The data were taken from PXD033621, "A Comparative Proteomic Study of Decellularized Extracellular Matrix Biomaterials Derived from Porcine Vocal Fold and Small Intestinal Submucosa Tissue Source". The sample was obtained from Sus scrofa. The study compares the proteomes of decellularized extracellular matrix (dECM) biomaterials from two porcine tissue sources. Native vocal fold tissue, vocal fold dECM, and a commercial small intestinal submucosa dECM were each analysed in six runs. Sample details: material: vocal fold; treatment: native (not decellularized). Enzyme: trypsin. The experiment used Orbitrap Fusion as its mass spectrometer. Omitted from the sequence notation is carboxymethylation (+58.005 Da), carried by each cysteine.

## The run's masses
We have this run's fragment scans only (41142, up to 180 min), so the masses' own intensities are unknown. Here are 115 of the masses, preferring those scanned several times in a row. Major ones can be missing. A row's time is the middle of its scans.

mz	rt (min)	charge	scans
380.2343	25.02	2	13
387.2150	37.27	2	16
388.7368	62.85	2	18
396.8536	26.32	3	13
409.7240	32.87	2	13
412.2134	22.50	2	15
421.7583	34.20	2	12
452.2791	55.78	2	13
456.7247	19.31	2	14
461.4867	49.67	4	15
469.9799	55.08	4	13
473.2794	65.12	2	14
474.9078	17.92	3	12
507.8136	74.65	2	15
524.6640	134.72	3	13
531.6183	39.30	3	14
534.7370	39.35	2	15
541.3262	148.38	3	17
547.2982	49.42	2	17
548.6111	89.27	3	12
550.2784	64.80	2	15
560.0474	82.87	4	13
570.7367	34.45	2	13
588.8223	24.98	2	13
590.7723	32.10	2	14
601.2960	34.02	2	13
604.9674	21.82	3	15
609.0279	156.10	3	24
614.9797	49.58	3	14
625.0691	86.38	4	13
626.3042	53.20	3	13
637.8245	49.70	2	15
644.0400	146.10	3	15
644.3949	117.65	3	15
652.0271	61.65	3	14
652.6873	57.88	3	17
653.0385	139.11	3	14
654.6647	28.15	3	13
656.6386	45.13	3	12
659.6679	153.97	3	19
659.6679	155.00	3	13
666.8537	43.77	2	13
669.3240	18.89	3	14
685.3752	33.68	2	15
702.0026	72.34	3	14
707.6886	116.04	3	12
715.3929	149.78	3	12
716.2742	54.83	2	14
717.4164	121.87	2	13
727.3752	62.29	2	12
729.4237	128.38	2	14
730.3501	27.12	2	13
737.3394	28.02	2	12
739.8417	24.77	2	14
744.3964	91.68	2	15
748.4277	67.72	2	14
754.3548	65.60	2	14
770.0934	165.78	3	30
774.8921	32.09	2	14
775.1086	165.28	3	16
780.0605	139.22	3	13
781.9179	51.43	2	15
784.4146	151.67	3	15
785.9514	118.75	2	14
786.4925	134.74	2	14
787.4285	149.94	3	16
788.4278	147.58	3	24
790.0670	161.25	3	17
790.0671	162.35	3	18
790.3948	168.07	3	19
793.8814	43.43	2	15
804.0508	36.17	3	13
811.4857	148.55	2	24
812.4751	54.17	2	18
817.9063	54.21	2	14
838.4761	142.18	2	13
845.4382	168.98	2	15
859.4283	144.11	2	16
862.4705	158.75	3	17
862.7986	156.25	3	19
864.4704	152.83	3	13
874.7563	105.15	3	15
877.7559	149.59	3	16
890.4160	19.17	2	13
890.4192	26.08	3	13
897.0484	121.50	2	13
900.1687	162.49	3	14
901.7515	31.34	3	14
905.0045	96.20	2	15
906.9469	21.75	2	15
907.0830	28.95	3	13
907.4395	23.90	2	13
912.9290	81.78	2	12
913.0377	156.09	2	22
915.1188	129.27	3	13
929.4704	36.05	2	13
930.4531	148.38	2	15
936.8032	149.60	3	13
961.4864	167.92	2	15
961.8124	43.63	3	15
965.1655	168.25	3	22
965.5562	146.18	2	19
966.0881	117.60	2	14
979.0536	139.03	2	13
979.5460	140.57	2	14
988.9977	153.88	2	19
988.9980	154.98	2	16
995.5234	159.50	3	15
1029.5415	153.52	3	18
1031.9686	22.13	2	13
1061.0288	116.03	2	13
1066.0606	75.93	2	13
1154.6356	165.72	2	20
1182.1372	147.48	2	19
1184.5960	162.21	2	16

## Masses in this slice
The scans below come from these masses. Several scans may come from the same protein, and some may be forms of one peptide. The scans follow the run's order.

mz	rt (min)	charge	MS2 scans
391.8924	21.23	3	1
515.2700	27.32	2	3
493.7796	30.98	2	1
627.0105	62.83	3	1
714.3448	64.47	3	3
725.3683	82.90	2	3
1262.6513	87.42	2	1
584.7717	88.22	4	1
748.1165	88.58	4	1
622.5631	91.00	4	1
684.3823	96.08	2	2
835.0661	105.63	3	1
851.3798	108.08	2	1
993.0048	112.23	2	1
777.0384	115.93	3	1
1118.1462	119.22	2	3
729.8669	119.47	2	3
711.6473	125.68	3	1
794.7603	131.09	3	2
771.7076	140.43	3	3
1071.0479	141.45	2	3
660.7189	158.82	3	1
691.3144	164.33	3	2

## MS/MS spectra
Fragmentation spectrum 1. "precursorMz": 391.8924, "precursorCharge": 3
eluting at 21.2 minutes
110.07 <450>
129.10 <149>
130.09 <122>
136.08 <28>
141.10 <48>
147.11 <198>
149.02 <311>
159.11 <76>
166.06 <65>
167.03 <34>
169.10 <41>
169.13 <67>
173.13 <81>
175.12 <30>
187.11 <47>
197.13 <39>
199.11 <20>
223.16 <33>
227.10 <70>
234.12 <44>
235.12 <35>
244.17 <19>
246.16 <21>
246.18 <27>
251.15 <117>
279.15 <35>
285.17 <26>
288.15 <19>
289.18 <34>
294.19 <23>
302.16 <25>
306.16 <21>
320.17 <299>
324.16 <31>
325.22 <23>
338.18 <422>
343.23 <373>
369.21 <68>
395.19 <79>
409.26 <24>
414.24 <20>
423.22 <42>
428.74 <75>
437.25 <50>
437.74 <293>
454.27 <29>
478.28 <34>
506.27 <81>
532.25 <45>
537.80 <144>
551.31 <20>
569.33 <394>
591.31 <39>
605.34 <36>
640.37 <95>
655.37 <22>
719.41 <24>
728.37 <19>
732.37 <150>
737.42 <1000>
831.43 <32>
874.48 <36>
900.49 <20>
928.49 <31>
Fragment matches:
110.07,Imm-H
129.10,y1-H2O
130.09,y1-NH3
147.11,y1
159.11,a2
169.10,b2-H2O
169.13,internal PV-CO
187.11,b2
197.13,internal PV
199.11,internal PE-CO
223.16,internal IH-CO
227.10,internal PE
235.12,internal HP
246.18,y2
251.15,internal IH
285.17,y5²⁺
306.16,internal HPA
320.17,internal SIH-H2O
324.16,internal PEP
325.22,y3-H2O
338.18,internal SIH
343.23,y3
369.21,y7²⁺
395.19,internal PAPE
409.26,a4
423.22,internal PEPV
428.74,y8-H2O²⁺
437.25,b4
437.74,y8²⁺
454.27,y4-H2O
537.80,y10²⁺
551.31,y5-H2O
569.33,y5
591.31,internal PAPEPV
605.34,b6
640.37,y6
719.41,y7-H2O
737.42,y7
831.43,b8
874.48,y8
900.49,a9
928.49,b9
Possible identities:
1. VSIHPAPEPVK, 99%
From: Complement C3 (C3, P01025)

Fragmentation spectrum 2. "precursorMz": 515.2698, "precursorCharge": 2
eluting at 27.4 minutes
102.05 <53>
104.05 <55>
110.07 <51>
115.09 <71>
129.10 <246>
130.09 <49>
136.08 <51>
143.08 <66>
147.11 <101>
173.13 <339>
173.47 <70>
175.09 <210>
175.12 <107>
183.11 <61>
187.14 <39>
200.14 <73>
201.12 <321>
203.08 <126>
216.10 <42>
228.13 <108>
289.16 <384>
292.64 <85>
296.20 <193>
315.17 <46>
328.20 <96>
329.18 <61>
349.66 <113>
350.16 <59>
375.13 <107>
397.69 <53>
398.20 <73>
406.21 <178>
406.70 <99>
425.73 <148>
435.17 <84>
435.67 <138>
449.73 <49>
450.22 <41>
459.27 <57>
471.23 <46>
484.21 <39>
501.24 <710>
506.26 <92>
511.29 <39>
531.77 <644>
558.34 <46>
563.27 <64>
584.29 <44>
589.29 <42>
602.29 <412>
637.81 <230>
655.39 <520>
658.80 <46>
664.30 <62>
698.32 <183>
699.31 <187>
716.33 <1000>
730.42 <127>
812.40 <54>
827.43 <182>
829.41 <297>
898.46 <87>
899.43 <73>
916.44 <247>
Fragment matches:
173.13,a2
175.12,y1
183.11,b2-H2O
200.14,internal IN-CO
201.12,b2
216.10,internal NT
228.13,internal IN
289.16,y2
292.64,y5-H2O²⁺
296.20,b3-H2O
315.17,internal SIN
329.18,internal INT
349.66,y6-H2O²⁺
406.21,y7-H2O²⁺
449.73,y8-H2O²⁺
484.21,y4-NH3
501.24,y4
506.26,parent-H2O²⁺
511.29,b5-H2O
602.29,y5
698.32,y6-H2O
699.31,y6-NH3
716.33,y6
829.41,y7
916.44,y8
Possible identities:
1. LSINTPDNR, 99%
From: Complement C3 (C3, P01025)

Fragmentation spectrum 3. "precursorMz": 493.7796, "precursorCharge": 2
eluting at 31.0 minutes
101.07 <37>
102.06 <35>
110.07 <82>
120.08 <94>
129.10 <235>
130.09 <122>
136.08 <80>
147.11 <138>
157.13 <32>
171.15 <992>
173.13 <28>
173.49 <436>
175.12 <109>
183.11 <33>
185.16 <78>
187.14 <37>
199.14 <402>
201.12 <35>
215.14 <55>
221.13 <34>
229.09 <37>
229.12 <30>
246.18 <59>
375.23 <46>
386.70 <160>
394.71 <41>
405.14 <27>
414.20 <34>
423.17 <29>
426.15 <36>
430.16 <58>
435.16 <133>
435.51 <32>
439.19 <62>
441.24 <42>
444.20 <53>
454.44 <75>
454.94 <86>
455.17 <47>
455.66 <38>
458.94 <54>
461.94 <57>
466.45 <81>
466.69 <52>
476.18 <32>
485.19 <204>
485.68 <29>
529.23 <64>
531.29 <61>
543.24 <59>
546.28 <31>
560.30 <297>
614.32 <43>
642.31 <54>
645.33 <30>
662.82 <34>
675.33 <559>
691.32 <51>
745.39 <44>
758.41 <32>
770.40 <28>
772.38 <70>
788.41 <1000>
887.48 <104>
Fragment matches:
101.07,Imm-Q
129.10,y1-H2O
130.09,y1-NH3
147.11,y1
171.15,a2
199.14,b2
201.12,internal DL-CO
229.12,internal DL
375.23,y3
394.71,y7²⁺
414.20,internal LGDQ
675.33,y6
770.40,y7-H2O
788.41,y7
887.48,y8
Possible identities:
1. VVLGDQDLK, 80%
From: Factor VII-activating protease (A0A8D1C510), if the peptide is right

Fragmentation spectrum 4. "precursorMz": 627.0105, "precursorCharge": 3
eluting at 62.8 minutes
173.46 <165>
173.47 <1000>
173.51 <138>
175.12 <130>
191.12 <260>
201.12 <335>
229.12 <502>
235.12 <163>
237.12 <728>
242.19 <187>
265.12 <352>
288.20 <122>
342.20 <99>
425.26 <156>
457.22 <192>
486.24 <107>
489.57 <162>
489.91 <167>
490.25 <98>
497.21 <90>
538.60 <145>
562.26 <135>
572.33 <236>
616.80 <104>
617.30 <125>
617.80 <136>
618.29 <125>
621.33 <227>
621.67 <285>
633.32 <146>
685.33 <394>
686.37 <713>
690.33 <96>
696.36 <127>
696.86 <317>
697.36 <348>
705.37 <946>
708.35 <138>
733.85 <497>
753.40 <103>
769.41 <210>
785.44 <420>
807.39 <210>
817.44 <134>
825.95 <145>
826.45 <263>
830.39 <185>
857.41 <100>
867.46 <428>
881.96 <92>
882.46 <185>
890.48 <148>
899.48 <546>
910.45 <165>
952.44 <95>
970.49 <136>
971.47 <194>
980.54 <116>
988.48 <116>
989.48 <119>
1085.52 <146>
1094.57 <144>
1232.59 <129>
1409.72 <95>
Fragment matches:
175.12,y1
201.12,a2
229.12,b2
242.19,internal LK
288.20,y2
342.20,b3
425.26,y3
572.33,y4
621.33,parent-NH3³⁺
621.67,parent-NH3³⁺ 13C
686.37,y5
696.36,y12-H2O²⁺
696.86,y12-NH3²⁺
697.36,y12-NH3²⁺ 13C
705.37,y12²⁺
769.41,y13²⁺
785.44,y6
817.44,y14-NH3²⁺
825.95,y14²⁺
826.45,y14²⁺ 13C
867.46,b8
881.96,y15-NH3²⁺
882.46,y7-NH3
890.48,y15²⁺
899.48,y7
980.54,b9
1409.72,y12
Possible identities:
1. VELKPGENLNVNFHLR, 99%
From: Complement C3 (C3, P01025)

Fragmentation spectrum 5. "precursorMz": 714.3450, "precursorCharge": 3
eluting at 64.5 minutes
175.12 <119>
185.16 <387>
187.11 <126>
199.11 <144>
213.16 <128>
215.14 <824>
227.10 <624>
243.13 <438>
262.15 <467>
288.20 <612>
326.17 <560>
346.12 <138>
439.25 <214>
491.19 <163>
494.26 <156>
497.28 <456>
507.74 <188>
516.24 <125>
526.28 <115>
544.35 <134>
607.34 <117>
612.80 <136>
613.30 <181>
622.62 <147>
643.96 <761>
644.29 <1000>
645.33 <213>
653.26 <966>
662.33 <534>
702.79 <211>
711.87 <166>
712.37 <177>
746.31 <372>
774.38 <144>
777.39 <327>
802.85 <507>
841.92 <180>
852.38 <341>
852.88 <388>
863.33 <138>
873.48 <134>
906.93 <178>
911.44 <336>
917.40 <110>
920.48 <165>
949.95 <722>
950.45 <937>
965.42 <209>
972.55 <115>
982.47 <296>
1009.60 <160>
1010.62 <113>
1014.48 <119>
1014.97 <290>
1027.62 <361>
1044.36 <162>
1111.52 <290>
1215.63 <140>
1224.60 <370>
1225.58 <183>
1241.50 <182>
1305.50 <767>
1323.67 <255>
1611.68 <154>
Fragment matches:
175.12,y1
215.14,a2
243.13,b2
288.20,y2
346.12,internal ESE
612.80,y11²⁺
613.30,y11²⁺ 13C
645.33,y6
711.87,y13²⁺
712.37,y13²⁺ 13C
774.38,y7
777.39,y14²⁺
841.92,y15²⁺
911.44,y8
949.95,y17²⁺
950.45,y17²⁺ 13C
982.47,y9
1014.48,y18²⁺
1111.52,y10
1224.60,y11
1323.67,y12
Possible identities:
1. LESEEMVVLEAHEGQGDIR, 99%
From: Complement C3 (C3, P01025)

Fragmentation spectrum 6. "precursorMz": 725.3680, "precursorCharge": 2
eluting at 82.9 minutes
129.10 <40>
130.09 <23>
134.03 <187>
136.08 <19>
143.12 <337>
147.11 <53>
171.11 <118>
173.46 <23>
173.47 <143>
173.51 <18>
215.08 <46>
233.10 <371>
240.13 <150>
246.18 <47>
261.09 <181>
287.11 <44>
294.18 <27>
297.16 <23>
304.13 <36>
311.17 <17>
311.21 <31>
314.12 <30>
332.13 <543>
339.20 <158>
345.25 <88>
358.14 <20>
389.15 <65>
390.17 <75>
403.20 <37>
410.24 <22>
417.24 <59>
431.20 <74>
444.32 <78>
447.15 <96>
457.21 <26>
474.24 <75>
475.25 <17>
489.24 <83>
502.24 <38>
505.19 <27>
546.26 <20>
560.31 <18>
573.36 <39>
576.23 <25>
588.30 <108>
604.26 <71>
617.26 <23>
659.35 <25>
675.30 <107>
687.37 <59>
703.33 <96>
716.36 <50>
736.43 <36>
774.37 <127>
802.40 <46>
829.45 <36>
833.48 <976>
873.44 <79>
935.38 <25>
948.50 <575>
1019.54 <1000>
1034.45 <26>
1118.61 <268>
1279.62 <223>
Fragment matches:
129.10,y1-H2O
130.09,y1-NH3
136.08,Imm-Y
143.12,a2
147.11,y1
171.11,b2
233.10,internal CV-CO
246.18,y2
261.09,internal CV
304.13,a3
314.12,b3-H2O
332.13,b3
345.25,y3
390.17,internal PYE
403.20,a4
417.24,y7²⁺
431.20,b4
444.32,y4
447.15,internal CVAD
474.24,a5
489.24,internal PYEV
502.24,b5
505.19,internal DPYE
573.36,y5
588.30,internal PYEVV
617.26,b6
687.37,internal PYEVVV
716.36,parent-H2O²⁺
736.43,y6
833.48,y7
948.50,y8
1019.54,y9
1118.61,y10
1279.62,y11
Possible identities:
1. GICVADPYEVVVK, 99%
From: Complement C3 (C3, P01025)

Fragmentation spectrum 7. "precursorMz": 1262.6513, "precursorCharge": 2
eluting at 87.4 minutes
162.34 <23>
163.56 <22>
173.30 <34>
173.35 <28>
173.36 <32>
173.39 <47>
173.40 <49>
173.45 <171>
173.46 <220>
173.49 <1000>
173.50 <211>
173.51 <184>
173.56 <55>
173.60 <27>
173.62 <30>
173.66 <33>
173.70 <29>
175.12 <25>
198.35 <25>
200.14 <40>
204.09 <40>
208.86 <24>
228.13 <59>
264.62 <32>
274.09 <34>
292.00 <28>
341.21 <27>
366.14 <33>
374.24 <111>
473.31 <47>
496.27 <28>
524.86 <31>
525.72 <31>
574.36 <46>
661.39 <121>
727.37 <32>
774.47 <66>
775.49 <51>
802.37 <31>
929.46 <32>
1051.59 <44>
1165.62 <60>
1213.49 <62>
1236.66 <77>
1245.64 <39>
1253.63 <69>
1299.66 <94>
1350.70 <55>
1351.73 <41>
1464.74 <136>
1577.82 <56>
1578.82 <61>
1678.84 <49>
Fragment matches:
200.14,a2
228.13,b2
341.21,b3
374.24,y3
473.31,y4
574.36,y5
661.39,y6
727.37,b7-H2O
774.47,y7
929.46,b9-H2O
1051.59,y9
1165.62,y10
1236.66,y11
1253.63,parent-H2O²⁺
1350.70,y12
1464.74,y13
1577.82,y14
1578.82,y14 13C
Possible identities:
1. QVLSSETTTLNNANNYLSTVNIK, 99%
From: Complement C3 (C3, P01025)

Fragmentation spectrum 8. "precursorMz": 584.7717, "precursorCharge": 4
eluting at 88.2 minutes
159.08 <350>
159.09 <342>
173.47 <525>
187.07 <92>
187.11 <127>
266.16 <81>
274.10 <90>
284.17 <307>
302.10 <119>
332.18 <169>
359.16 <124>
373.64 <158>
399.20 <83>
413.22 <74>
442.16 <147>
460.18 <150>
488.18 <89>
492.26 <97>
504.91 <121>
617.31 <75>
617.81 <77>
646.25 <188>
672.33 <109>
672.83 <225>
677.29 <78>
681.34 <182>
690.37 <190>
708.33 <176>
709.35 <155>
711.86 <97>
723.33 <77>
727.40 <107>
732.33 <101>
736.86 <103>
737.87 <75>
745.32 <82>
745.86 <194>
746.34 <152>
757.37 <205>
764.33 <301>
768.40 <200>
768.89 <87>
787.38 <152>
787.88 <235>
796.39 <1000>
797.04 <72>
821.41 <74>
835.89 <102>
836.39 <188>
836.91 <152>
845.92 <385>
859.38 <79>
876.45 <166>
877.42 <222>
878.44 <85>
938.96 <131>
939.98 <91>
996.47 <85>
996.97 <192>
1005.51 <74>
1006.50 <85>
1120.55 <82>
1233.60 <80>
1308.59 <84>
Fragment matches:
159.08,b2
159.09,Imm-W
187.07,internal AD
266.16,y2-H2O
274.10,b3
284.17,y2
302.10,internal DAD
359.16,internal TEQ
399.20,y3
442.16,b5-H2O
460.18,b5
488.18,internal DADW
617.31,y10²⁺
646.25,b6
672.33,y11-H2O²⁺
672.83,y11-NH3²⁺
677.29,y5
681.34,y11²⁺
736.86,y12-H2O²⁺
745.32,b7
745.86,y12²⁺
764.33,y6
787.38,y13-H2O²⁺
787.88,y13-NH3²⁺
796.39,y13²⁺
836.91,y14-H2O²⁺
845.92,y14²⁺
859.38,y7-H2O
877.42,y7
938.96,y15²⁺
996.47,y16²⁺
996.97,y16²⁺ 13C
1005.51,y8
1120.55,y9
1233.60,y10
Possible identities:
1. SADADWVTEQLDKISYDDHK, 99%
From: Complement factor B (CFB, Q03710)

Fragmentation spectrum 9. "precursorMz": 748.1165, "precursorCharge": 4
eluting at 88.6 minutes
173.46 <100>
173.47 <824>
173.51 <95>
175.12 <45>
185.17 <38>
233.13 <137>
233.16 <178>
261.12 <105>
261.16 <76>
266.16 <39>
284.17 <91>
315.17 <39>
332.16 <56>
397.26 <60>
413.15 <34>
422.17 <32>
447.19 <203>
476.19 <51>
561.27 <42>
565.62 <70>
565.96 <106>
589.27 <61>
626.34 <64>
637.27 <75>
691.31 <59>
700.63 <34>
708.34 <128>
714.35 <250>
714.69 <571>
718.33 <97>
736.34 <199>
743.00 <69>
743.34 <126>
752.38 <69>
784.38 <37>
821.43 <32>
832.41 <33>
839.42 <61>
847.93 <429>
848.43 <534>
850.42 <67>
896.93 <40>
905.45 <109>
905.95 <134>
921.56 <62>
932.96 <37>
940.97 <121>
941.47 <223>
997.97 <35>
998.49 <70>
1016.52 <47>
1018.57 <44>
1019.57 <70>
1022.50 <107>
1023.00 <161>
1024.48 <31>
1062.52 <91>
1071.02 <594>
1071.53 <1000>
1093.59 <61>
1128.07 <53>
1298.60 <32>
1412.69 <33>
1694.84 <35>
Fragment matches:
233.16,a2
261.16,b2
266.16,y2-H2O
284.17,y2
315.17,internal TGGV
332.16,internal PYA
397.26,y3
422.17,b3
447.19,internal PYAD
565.62,y16³⁺
565.96,y16³⁺ 13C
637.27,b6
708.34,a7
714.35,y20³⁺
714.69,y20³⁺ 13C
718.33,b7-H2O
736.34,b7
839.42,y16-NH3²⁺
847.93,y16²⁺
848.43,y16²⁺ 13C
896.93,y17-NH3²⁺
905.45,y17²⁺
905.95,y17²⁺ 13C
921.56,y9
940.97,y18²⁺
941.47,y18²⁺ 13C
1018.57,y10-H2O
1022.50,y19²⁺
1023.00,y19²⁺ 13C
1062.52,y20-NH3²⁺
1071.02,y20²⁺
1071.53,y20²⁺ 13C
1093.59,y11
1412.69,y27-H2O²⁺
1694.84,y16
Possible identities:
1. FLCTGGVIPYADPNTCKGDSGGPLIIHK, 90%
From: Complement factor B (CFB, Q03710)

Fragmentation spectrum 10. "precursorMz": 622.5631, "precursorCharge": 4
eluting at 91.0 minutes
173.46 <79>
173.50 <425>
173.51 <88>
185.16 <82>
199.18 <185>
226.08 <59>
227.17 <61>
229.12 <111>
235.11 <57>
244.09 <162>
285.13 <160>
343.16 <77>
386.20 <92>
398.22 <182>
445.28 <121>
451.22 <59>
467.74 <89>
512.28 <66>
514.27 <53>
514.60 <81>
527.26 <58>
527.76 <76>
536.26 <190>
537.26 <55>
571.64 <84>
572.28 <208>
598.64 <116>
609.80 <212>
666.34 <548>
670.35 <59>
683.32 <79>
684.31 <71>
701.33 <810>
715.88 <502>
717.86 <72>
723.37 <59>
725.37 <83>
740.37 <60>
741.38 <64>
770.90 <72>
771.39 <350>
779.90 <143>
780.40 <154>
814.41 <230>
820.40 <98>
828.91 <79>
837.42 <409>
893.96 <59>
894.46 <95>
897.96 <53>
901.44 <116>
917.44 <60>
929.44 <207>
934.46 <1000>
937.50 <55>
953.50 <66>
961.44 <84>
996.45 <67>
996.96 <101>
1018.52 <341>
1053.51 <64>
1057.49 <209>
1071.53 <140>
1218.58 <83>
Fragment matches:
229.12,internal ID
244.09,internal DQ
285.13,internal FH
343.16,internal DQV
386.20,b3
398.22,internal LFH
445.28,y4
467.74,y8²⁺
527.26,y9-H2O²⁺
527.76,y9-H2O²⁺ 13C
536.26,y9²⁺
572.28,b4
609.80,y10²⁺
666.34,y11²⁺
683.32,b5-H2O
701.33,b5
715.88,y12²⁺
723.37,y6
770.90,y13-H2O²⁺
771.39,y13-NH3²⁺
779.90,y13²⁺
780.40,y13²⁺ 13C
814.41,b6
828.91,y14-NH3²⁺
837.42,y7
893.96,y15²⁺
894.46,y15²⁺ 13C
901.44,a7
917.44,y8-NH3
929.44,b7
934.46,y8
1053.51,y9-H2O
1057.49,b8
1071.53,y9
1218.58,y10
Possible identities:
1. KQEWEIDQVLFHPNYDLNAK, 99%
From: Complement factor B (CFB, Q03710)

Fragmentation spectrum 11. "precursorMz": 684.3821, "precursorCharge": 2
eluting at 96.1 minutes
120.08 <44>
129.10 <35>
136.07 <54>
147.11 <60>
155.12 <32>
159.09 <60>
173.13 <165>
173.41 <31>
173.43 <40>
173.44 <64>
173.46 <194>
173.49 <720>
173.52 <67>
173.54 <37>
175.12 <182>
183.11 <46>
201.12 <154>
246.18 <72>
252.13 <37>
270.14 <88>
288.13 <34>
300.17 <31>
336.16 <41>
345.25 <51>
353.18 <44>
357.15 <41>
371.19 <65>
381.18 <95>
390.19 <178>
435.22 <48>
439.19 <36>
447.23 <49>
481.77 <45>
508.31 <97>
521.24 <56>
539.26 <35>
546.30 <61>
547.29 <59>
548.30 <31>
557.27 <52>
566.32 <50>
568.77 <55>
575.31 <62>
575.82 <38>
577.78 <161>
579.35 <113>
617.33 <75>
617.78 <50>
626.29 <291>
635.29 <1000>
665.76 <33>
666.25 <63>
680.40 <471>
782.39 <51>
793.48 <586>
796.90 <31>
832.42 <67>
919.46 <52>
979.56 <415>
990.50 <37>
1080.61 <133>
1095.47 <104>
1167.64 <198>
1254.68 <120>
Fragment matches:
129.10,y1-H2O
136.07,Imm-Y
147.11,y1
159.09,Imm-W
173.13,a2
183.11,b2-H2O
201.12,b2
246.18,y2
270.14,b3-H2O
288.13,internal TW
300.17,internal WL
336.16,internal TAY
345.25,y3
371.19,b4-H2O
435.22,internal TAYV
481.77,y8-NH3²⁺
508.31,y4
557.27,b5-H2O
575.31,y10-H2O²⁺
579.35,y5
680.40,y6
793.48,y7
979.56,y8
1080.61,y9
1167.64,y10
1254.68,y11
Possible identities:
1. LSSTWLTAYVVK, 99%
From: a variant or close relative of Complement C3 (C3, P01025)

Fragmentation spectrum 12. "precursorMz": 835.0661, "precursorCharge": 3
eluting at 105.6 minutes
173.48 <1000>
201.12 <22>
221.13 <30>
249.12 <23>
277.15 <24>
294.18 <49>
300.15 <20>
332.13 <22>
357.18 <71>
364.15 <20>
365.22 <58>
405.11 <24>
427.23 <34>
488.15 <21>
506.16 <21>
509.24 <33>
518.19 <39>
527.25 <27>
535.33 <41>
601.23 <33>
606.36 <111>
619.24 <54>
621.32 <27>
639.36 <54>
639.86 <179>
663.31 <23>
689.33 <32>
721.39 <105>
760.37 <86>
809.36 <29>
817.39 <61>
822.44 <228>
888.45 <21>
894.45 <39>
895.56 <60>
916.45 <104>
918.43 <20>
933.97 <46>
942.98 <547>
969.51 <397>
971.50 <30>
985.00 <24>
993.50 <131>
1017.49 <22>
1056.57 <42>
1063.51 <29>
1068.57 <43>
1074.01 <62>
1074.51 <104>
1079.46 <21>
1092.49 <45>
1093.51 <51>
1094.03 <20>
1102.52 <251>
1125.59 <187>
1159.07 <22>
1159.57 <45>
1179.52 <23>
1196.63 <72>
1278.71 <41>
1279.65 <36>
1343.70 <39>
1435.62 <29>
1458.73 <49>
Fragment matches:
221.13,internal FT-CO
249.12,internal FT
277.15,y2-NH3
294.18,y2
300.15,b3
332.13,internal IGC
357.18,b4
364.15,internal FTD
365.22,y3
427.23,internal PGSGK
518.19,b5
535.33,y5
601.23,b6-H2O
606.36,y6
619.24,b6
721.39,y7
822.44,y8
894.45,y18²⁺
933.97,y19-H2O²⁺
942.98,y19²⁺
969.51,y9
985.00,y20-NH3²⁺
993.50,y20²⁺
1068.57,y10
1074.01,y21²⁺
1074.51,y21²⁺ 13C
1093.51,y22-H2O²⁺
1102.52,y22²⁺
1125.59,y11
1159.07,y23²⁺
1159.57,y23²⁺ 13C
1196.63,y12
1343.70,y13
1435.62,b15
1458.73,y14
Possible identities:
1. ADIGCTPGSGKDFAGVFTDAGLAFK, 99%
From: Complement C3 (C3, P01025)

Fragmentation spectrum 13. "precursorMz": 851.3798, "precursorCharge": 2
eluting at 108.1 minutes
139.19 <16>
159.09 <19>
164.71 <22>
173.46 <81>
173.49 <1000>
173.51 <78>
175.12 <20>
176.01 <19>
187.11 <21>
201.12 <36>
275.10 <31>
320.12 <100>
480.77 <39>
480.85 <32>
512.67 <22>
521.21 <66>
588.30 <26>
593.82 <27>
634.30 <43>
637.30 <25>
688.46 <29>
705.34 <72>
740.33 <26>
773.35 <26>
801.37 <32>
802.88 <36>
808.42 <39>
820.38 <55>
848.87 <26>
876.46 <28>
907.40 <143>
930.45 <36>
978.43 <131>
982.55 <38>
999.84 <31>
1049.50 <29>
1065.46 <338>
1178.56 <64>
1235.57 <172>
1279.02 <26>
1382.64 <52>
Fragment matches:
175.12,y1
201.12,internal LS
320.12,b3
521.21,y4
634.30,y5
637.30,b6
705.34,y6
907.40,y8
978.43,y9
1065.46,y10
1178.56,y11
1235.57,y12
1382.64,y13
Possible identities:
1. DGFFGLSASDALGCQR, 99%
From: Laminin subunit beta-2 (LAMB2, A0A8D0Q8X1)

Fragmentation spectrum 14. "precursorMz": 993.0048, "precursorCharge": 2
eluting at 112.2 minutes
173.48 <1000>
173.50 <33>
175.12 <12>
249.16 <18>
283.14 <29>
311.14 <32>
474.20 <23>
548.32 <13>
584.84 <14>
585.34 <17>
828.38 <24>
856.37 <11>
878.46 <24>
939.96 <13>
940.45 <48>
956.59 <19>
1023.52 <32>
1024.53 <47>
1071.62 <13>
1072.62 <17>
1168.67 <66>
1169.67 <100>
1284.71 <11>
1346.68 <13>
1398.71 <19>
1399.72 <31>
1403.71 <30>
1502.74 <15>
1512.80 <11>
Fragment matches:
175.12,y1
283.14,a2
311.14,b2
474.20,b3
584.84,y11²⁺
585.34,y11²⁺ 13C
956.59,y9
1071.62,y10
1072.62,y10 13C
1168.67,y11
1398.71,y13
1399.72,y13 13C
Possible identities:
1. FYYIDDPN(deam)GLTVNIIAR, 90%
From: Complement C3 (C3, P01025)

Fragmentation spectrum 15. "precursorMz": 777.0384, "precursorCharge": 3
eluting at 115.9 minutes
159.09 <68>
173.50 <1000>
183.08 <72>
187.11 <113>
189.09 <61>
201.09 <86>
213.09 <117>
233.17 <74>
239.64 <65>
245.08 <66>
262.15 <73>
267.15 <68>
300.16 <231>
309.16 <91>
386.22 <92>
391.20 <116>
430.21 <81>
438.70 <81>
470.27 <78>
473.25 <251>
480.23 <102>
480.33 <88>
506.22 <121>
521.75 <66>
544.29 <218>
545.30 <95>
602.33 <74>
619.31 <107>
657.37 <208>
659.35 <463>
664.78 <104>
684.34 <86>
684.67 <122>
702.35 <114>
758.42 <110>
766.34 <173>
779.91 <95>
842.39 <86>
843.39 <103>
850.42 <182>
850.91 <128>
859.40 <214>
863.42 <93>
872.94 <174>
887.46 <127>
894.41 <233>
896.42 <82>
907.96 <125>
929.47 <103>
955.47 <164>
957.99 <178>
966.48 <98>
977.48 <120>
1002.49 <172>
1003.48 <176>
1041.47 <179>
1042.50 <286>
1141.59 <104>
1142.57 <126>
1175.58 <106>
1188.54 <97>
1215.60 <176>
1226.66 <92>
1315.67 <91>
Fragment matches:
262.15,y2
391.20,y3
438.70,y7-H2O²⁺
506.22,y4
521.75,b9²⁺
619.31,y5
702.35,y6-CH4SO
766.34,y6
894.41,y7
977.48,y8-CH4SO
1041.47,y8
1042.50,b9
1141.59,b10
1188.54,y9
Possible identities:
1. LKDVDNLEDVFFQM(ox)LDESR, 99%
From: Complement factor B (CFB, Q03710)

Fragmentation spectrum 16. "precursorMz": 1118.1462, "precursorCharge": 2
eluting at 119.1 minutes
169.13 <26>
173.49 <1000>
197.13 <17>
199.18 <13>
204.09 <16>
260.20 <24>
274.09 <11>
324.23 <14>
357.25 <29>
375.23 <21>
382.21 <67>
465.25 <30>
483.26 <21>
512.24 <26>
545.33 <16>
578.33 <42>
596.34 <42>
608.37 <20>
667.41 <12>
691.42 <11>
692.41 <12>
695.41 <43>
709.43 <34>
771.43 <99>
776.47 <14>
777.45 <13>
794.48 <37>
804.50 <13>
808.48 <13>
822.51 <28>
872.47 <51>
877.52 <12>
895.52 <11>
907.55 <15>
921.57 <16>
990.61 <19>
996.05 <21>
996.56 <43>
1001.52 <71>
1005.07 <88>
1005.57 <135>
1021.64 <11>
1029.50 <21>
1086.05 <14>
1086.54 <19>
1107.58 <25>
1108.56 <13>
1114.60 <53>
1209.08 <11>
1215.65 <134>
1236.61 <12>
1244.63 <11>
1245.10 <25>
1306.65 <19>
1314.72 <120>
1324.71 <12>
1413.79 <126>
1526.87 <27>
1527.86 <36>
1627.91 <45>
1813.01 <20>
Fragment matches:
199.18,a2
260.20,y2
324.23,b3
375.23,y3
382.21,internal PVGQ
483.26,internal PVGQT
512.24,internal PEGID
545.33,y5
596.34,internal PVGQTI
608.37,b6
691.42,b7-H2O
692.41,b7-NH3
709.43,b7
771.43,y7
804.50,b8-H2O
822.51,b8
872.47,y8
921.57,b9
996.05,y19-H2O²⁺
996.56,y19-NH3²⁺
1001.52,y9
1005.07,y19²⁺
1005.57,y19²⁺ 13C
1114.60,y10
1215.65,y11
1314.72,y12
1413.79,y13
1526.87,y14
1527.86,y14 13C
1627.91,y15
1813.01,y17
Possible identities:
1. LLPVGQTIVVTIETPEGIDIK, 99%
From: Complement C3 (C3, P01025)

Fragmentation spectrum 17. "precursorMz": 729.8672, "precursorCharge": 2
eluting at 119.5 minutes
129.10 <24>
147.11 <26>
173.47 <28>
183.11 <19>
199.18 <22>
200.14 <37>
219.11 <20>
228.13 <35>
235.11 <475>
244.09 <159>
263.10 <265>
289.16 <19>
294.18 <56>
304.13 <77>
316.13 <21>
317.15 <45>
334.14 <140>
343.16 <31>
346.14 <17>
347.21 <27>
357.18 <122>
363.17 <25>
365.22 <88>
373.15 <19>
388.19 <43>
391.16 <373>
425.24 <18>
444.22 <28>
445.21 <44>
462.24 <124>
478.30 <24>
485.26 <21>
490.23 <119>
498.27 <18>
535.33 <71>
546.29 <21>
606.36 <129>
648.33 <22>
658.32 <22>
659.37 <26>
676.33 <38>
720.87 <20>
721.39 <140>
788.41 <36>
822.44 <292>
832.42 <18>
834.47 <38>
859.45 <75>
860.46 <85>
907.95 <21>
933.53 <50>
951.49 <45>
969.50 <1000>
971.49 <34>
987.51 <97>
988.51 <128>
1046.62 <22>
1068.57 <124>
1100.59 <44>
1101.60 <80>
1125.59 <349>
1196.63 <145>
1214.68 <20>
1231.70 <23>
Relative to scan 12, the neutral mass is about 1044.46 Da lighter. The peaks in common include scan 12's y5, y6, y7, y8, y9, y10, y11 and y12. Moved by the same mass: that scan's b15 to 391.16 (b4 here).
Fragment matches:
129.10,y1-H2O
147.11,y1
219.11,internal FA
228.13,internal AGV
235.11,a2
244.09,internal DAG
263.10,b2
294.18,y2
316.13,b3-H2O
334.14,b3
347.21,y3-H2O
357.18,internal DAGL
363.17,a4
365.22,y3
373.15,b4-H2O
391.16,b4
462.24,a5
478.30,y4
485.26,y9²⁺
490.23,b5
535.33,y5
606.36,y6
720.87,parent-H2O²⁺
721.39,y7
822.44,y8
951.49,y9-H2O
969.50,y9
1068.57,y10
1125.59,y11
1196.63,y12
Possible identities:
1. DFAGVFTDAGLAFK, 99%
From: Complement C3 (C3, P01025)

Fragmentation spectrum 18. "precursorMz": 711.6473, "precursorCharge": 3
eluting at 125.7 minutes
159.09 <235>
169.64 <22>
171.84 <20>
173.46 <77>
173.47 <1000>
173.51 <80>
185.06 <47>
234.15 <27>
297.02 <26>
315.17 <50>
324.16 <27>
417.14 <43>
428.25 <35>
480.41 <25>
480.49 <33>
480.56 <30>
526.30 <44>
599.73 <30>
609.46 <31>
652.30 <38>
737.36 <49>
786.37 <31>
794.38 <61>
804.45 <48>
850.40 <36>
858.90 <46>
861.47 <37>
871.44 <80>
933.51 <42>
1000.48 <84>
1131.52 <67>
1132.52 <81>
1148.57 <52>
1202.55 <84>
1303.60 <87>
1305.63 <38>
Fragment matches:
159.09,Imm-W
417.14,b3
526.30,y4
652.30,y11²⁺
737.36,y13²⁺
794.38,y14²⁺
850.40,y15-NH3²⁺
858.90,y15²⁺
871.44,y7
1000.48,y8
1131.52,y9
1132.52,y9 13C
1202.55,y10
1303.60,y11
Possible identities:
1. DDWENGLTAMECALHLEK, 99%
From: Ferritin (A0A8D0ZSF0)

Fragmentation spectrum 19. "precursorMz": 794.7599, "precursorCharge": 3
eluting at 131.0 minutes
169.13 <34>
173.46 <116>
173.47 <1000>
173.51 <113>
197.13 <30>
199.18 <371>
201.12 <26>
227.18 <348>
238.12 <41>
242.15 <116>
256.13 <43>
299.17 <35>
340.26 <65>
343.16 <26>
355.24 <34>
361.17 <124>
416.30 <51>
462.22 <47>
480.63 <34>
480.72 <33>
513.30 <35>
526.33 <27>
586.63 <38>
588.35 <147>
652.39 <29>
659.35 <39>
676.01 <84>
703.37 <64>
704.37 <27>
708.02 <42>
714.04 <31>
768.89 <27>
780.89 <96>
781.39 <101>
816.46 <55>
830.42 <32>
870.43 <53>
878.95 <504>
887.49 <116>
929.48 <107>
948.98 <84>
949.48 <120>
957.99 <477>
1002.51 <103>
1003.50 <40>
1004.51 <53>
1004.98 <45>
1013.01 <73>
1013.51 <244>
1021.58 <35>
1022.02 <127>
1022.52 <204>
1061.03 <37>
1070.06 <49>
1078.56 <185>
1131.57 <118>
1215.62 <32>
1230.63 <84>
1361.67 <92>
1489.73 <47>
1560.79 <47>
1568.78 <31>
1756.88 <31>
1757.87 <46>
Fragment matches:
169.13,internal PV-CO
197.13,internal PV
199.18,a2
227.18,b2
238.12,internal GTP-H2O
242.15,internal LQ
256.13,internal GTP
299.17,internal LQG
340.26,b3
355.24,internal LLQ
416.30,y3
588.35,y5
703.37,y6
780.89,y14²⁺
781.39,y14²⁺ 13C
816.46,y7
830.42,y15²⁺
870.43,y16-NH3²⁺
878.95,y16²⁺
887.49,y8
929.48,y17²⁺
948.98,y18-H2O²⁺
949.48,y18-NH3²⁺
957.99,y18²⁺
1002.51,y9
1013.01,y19-H2O²⁺
1013.51,y19-NH3²⁺
1022.02,y19²⁺
1022.52,y19²⁺ 13C
1078.56,y20²⁺
1131.57,y10
1230.63,y11
1361.67,y12
1489.73,y13
1560.79,y14
1756.88,y16
Possible identities:
1. ILLQGTPVAQMVEDAIDGDRLK, 99%
From: Complement C3 (C3, P01025)

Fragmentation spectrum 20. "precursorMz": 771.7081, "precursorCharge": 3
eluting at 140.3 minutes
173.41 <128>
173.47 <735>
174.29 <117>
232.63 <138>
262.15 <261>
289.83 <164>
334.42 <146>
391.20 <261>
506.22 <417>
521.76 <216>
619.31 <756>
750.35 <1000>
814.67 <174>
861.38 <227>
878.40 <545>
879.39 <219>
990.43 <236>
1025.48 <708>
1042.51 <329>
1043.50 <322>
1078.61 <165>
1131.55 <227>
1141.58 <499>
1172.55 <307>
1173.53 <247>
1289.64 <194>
Against scan 15, the neutral mass is about 15.99 Da lighter. Shared peaks include that scan's b9, b9²⁺, b10, y2, y3, y4 and y5. Shifted by that mass: that scan's y6 to 750.35, y7 to 878.40, y8 to 1025.48, y9 to 1172.55.
Fragment matches:
262.15,y2
391.20,y3
506.22,y4
521.76,b9²⁺
619.31,y5
750.35,y6
861.38,y7-NH3
878.40,y7
1025.48,y8
1042.51,b9
1141.58,b10
1172.55,y9
Possible identities:
1. LKDVDNLEDVFFQMLDESR, 99%
From: Complement factor B (CFB, Q03710)

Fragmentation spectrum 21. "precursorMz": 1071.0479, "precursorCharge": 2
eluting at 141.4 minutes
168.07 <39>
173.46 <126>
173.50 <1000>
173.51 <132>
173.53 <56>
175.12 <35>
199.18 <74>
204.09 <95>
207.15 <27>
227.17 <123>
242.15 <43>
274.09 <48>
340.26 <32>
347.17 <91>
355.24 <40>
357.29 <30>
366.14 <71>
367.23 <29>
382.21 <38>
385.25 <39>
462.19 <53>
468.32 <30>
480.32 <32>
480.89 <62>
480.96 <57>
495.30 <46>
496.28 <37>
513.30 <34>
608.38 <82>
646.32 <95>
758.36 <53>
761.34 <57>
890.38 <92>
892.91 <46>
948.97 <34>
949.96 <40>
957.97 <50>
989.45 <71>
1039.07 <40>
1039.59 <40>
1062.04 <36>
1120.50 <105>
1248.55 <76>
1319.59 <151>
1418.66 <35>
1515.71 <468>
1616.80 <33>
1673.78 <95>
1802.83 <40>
Compared with scan 19, the neutral mass is about 241.18 Da lighter. The peaks in common include scan 19's b2 and b3. Moved by the same mass: scan 19's y3 to 175.12 (y1 here), y5 to 347.17 (y3 here), y6 to 462.19 (y4 here), y8 to 646.32 (y6 here), y9 to 761.34 (y7 here).
Fragment matches:
175.12,y1
199.18,a2
227.17,b2
242.15,internal LQ
340.26,b3
347.17,y3
355.24,internal LLQ
462.19,y4
468.32,b4
608.38,b6-H2O
646.32,y6
758.36,y14²⁺
761.34,y7
890.38,y8
892.91,y17-NH3²⁺
948.97,y18-H2O²⁺
957.97,y18²⁺
989.45,y9
1062.04,parent-H2O²⁺
1120.50,y10
1248.55,y11
1319.59,y12
1418.66,y13
1515.71,y14
1673.78,y16
Possible identities:
1. ILLQGTPVAQMVEDAIDGDR, 99%
From: Complement C3 (C3, P01025)

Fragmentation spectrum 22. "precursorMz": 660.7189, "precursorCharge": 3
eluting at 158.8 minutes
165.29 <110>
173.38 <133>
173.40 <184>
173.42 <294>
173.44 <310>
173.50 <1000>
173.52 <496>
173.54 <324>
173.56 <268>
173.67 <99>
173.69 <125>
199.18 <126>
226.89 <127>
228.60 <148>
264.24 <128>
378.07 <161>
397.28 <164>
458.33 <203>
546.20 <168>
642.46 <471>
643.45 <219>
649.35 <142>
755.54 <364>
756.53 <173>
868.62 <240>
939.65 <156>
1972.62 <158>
Fragment matches:
397.28,internal ALLV
458.33,y4
642.46,y6
755.54,y7
868.62,y8
Possible identities:
1. LYNVEATSYALLALLVVK, 90%
From: a variant or close relative of Complement C3 (C3, P01025)

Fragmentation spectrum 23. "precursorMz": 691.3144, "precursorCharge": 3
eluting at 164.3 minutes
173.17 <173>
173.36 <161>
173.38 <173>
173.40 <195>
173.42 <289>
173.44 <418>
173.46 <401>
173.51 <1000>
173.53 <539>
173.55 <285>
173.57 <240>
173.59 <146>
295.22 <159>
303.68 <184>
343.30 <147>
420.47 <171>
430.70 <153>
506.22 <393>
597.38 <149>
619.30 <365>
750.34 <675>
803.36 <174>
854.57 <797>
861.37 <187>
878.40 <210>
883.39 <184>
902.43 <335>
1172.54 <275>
Relative to scan 20, this peptide measures about 241.18 Da lighter. The peaks in common include scan 20's y4, y5, y6, y7 and y9.
Fragment matches:
430.70,y7-H2O²⁺
506.22,y4
619.30,y5
750.34,y6
861.37,y7-NH3
878.40,y7
1172.54,y9
Possible identities:
1. DVDNLEDVFFQMLDESR, 90%
From: Complement factor B (CFB, Q03710)

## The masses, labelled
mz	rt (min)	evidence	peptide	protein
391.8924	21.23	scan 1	VSIHPAPEPVK	C3
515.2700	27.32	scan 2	LSINTPDNR	C3
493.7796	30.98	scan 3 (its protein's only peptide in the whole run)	VVLGDQDLK (uncertain)	Factor VII-activating protease (A0A8D1C510), if the peptide is right (rests on one peptide)
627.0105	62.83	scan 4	VELKPGENLNVNFHLR	C3
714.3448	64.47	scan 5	LESEEMVVLEAHEGQGDIR	C3
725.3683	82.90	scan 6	GICVADPYEVVVK	C3
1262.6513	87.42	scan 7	QVLSSETTTLNNANNYLSTVNIK	C3
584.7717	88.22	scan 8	SADADWVTEQLDKISYDDHK	CFB
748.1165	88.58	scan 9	FLCTGGVIPYADPNTCKGDSGGPLIIHK	CFB
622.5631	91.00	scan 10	KQEWEIDQVLFHPNYDLNAK	CFB
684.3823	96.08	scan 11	LSSTWLTAYVVK	a variant or close relative of C3
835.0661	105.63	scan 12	ADIGCTPGSGKDFAGVFTDAGLAFK	C3
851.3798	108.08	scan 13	DGFFGLSASDALGCQR	LAMB2
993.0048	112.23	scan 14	FYYIDDPN(deam)GLTVNIIAR	C3
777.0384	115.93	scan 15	LKDVDNLEDVFFQM(ox)LDESR	CFB
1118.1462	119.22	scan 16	LLPVGQTIVVTIETPEGIDIK	C3
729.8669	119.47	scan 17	DFAGVFTDAGLAFK	C3
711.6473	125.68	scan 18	DDWENGLTAMECALHLEK	Ferritin (A0A8D0ZSF0)
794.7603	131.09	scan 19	ILLQGTPVAQMVEDAIDGDRLK	C3
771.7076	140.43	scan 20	LKDVDNLEDVFFQMLDESR	CFB
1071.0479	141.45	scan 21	ILLQGTPVAQMVEDAIDGDR	C3
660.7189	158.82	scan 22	LYNVEATSYALLALLVVK	a variant or close relative of C3
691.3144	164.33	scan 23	DVDNLEDVFFQMLDESR	CFB

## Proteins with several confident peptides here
- Scans 1, 2, 4, 5, 6, 7, 11, 12, 14, 16, 17, 19, 21 and 22: 14 peptides of Complement C3 (C3, P01025) or of its close relatives.
- Scans 8, 9, 10, 15, 20 and 23: 5 peptides of Complement factor B (CFB, Q03710). These scans cover residues 329-348, 455-473, 545-564 and 684-711 of its 765 residues.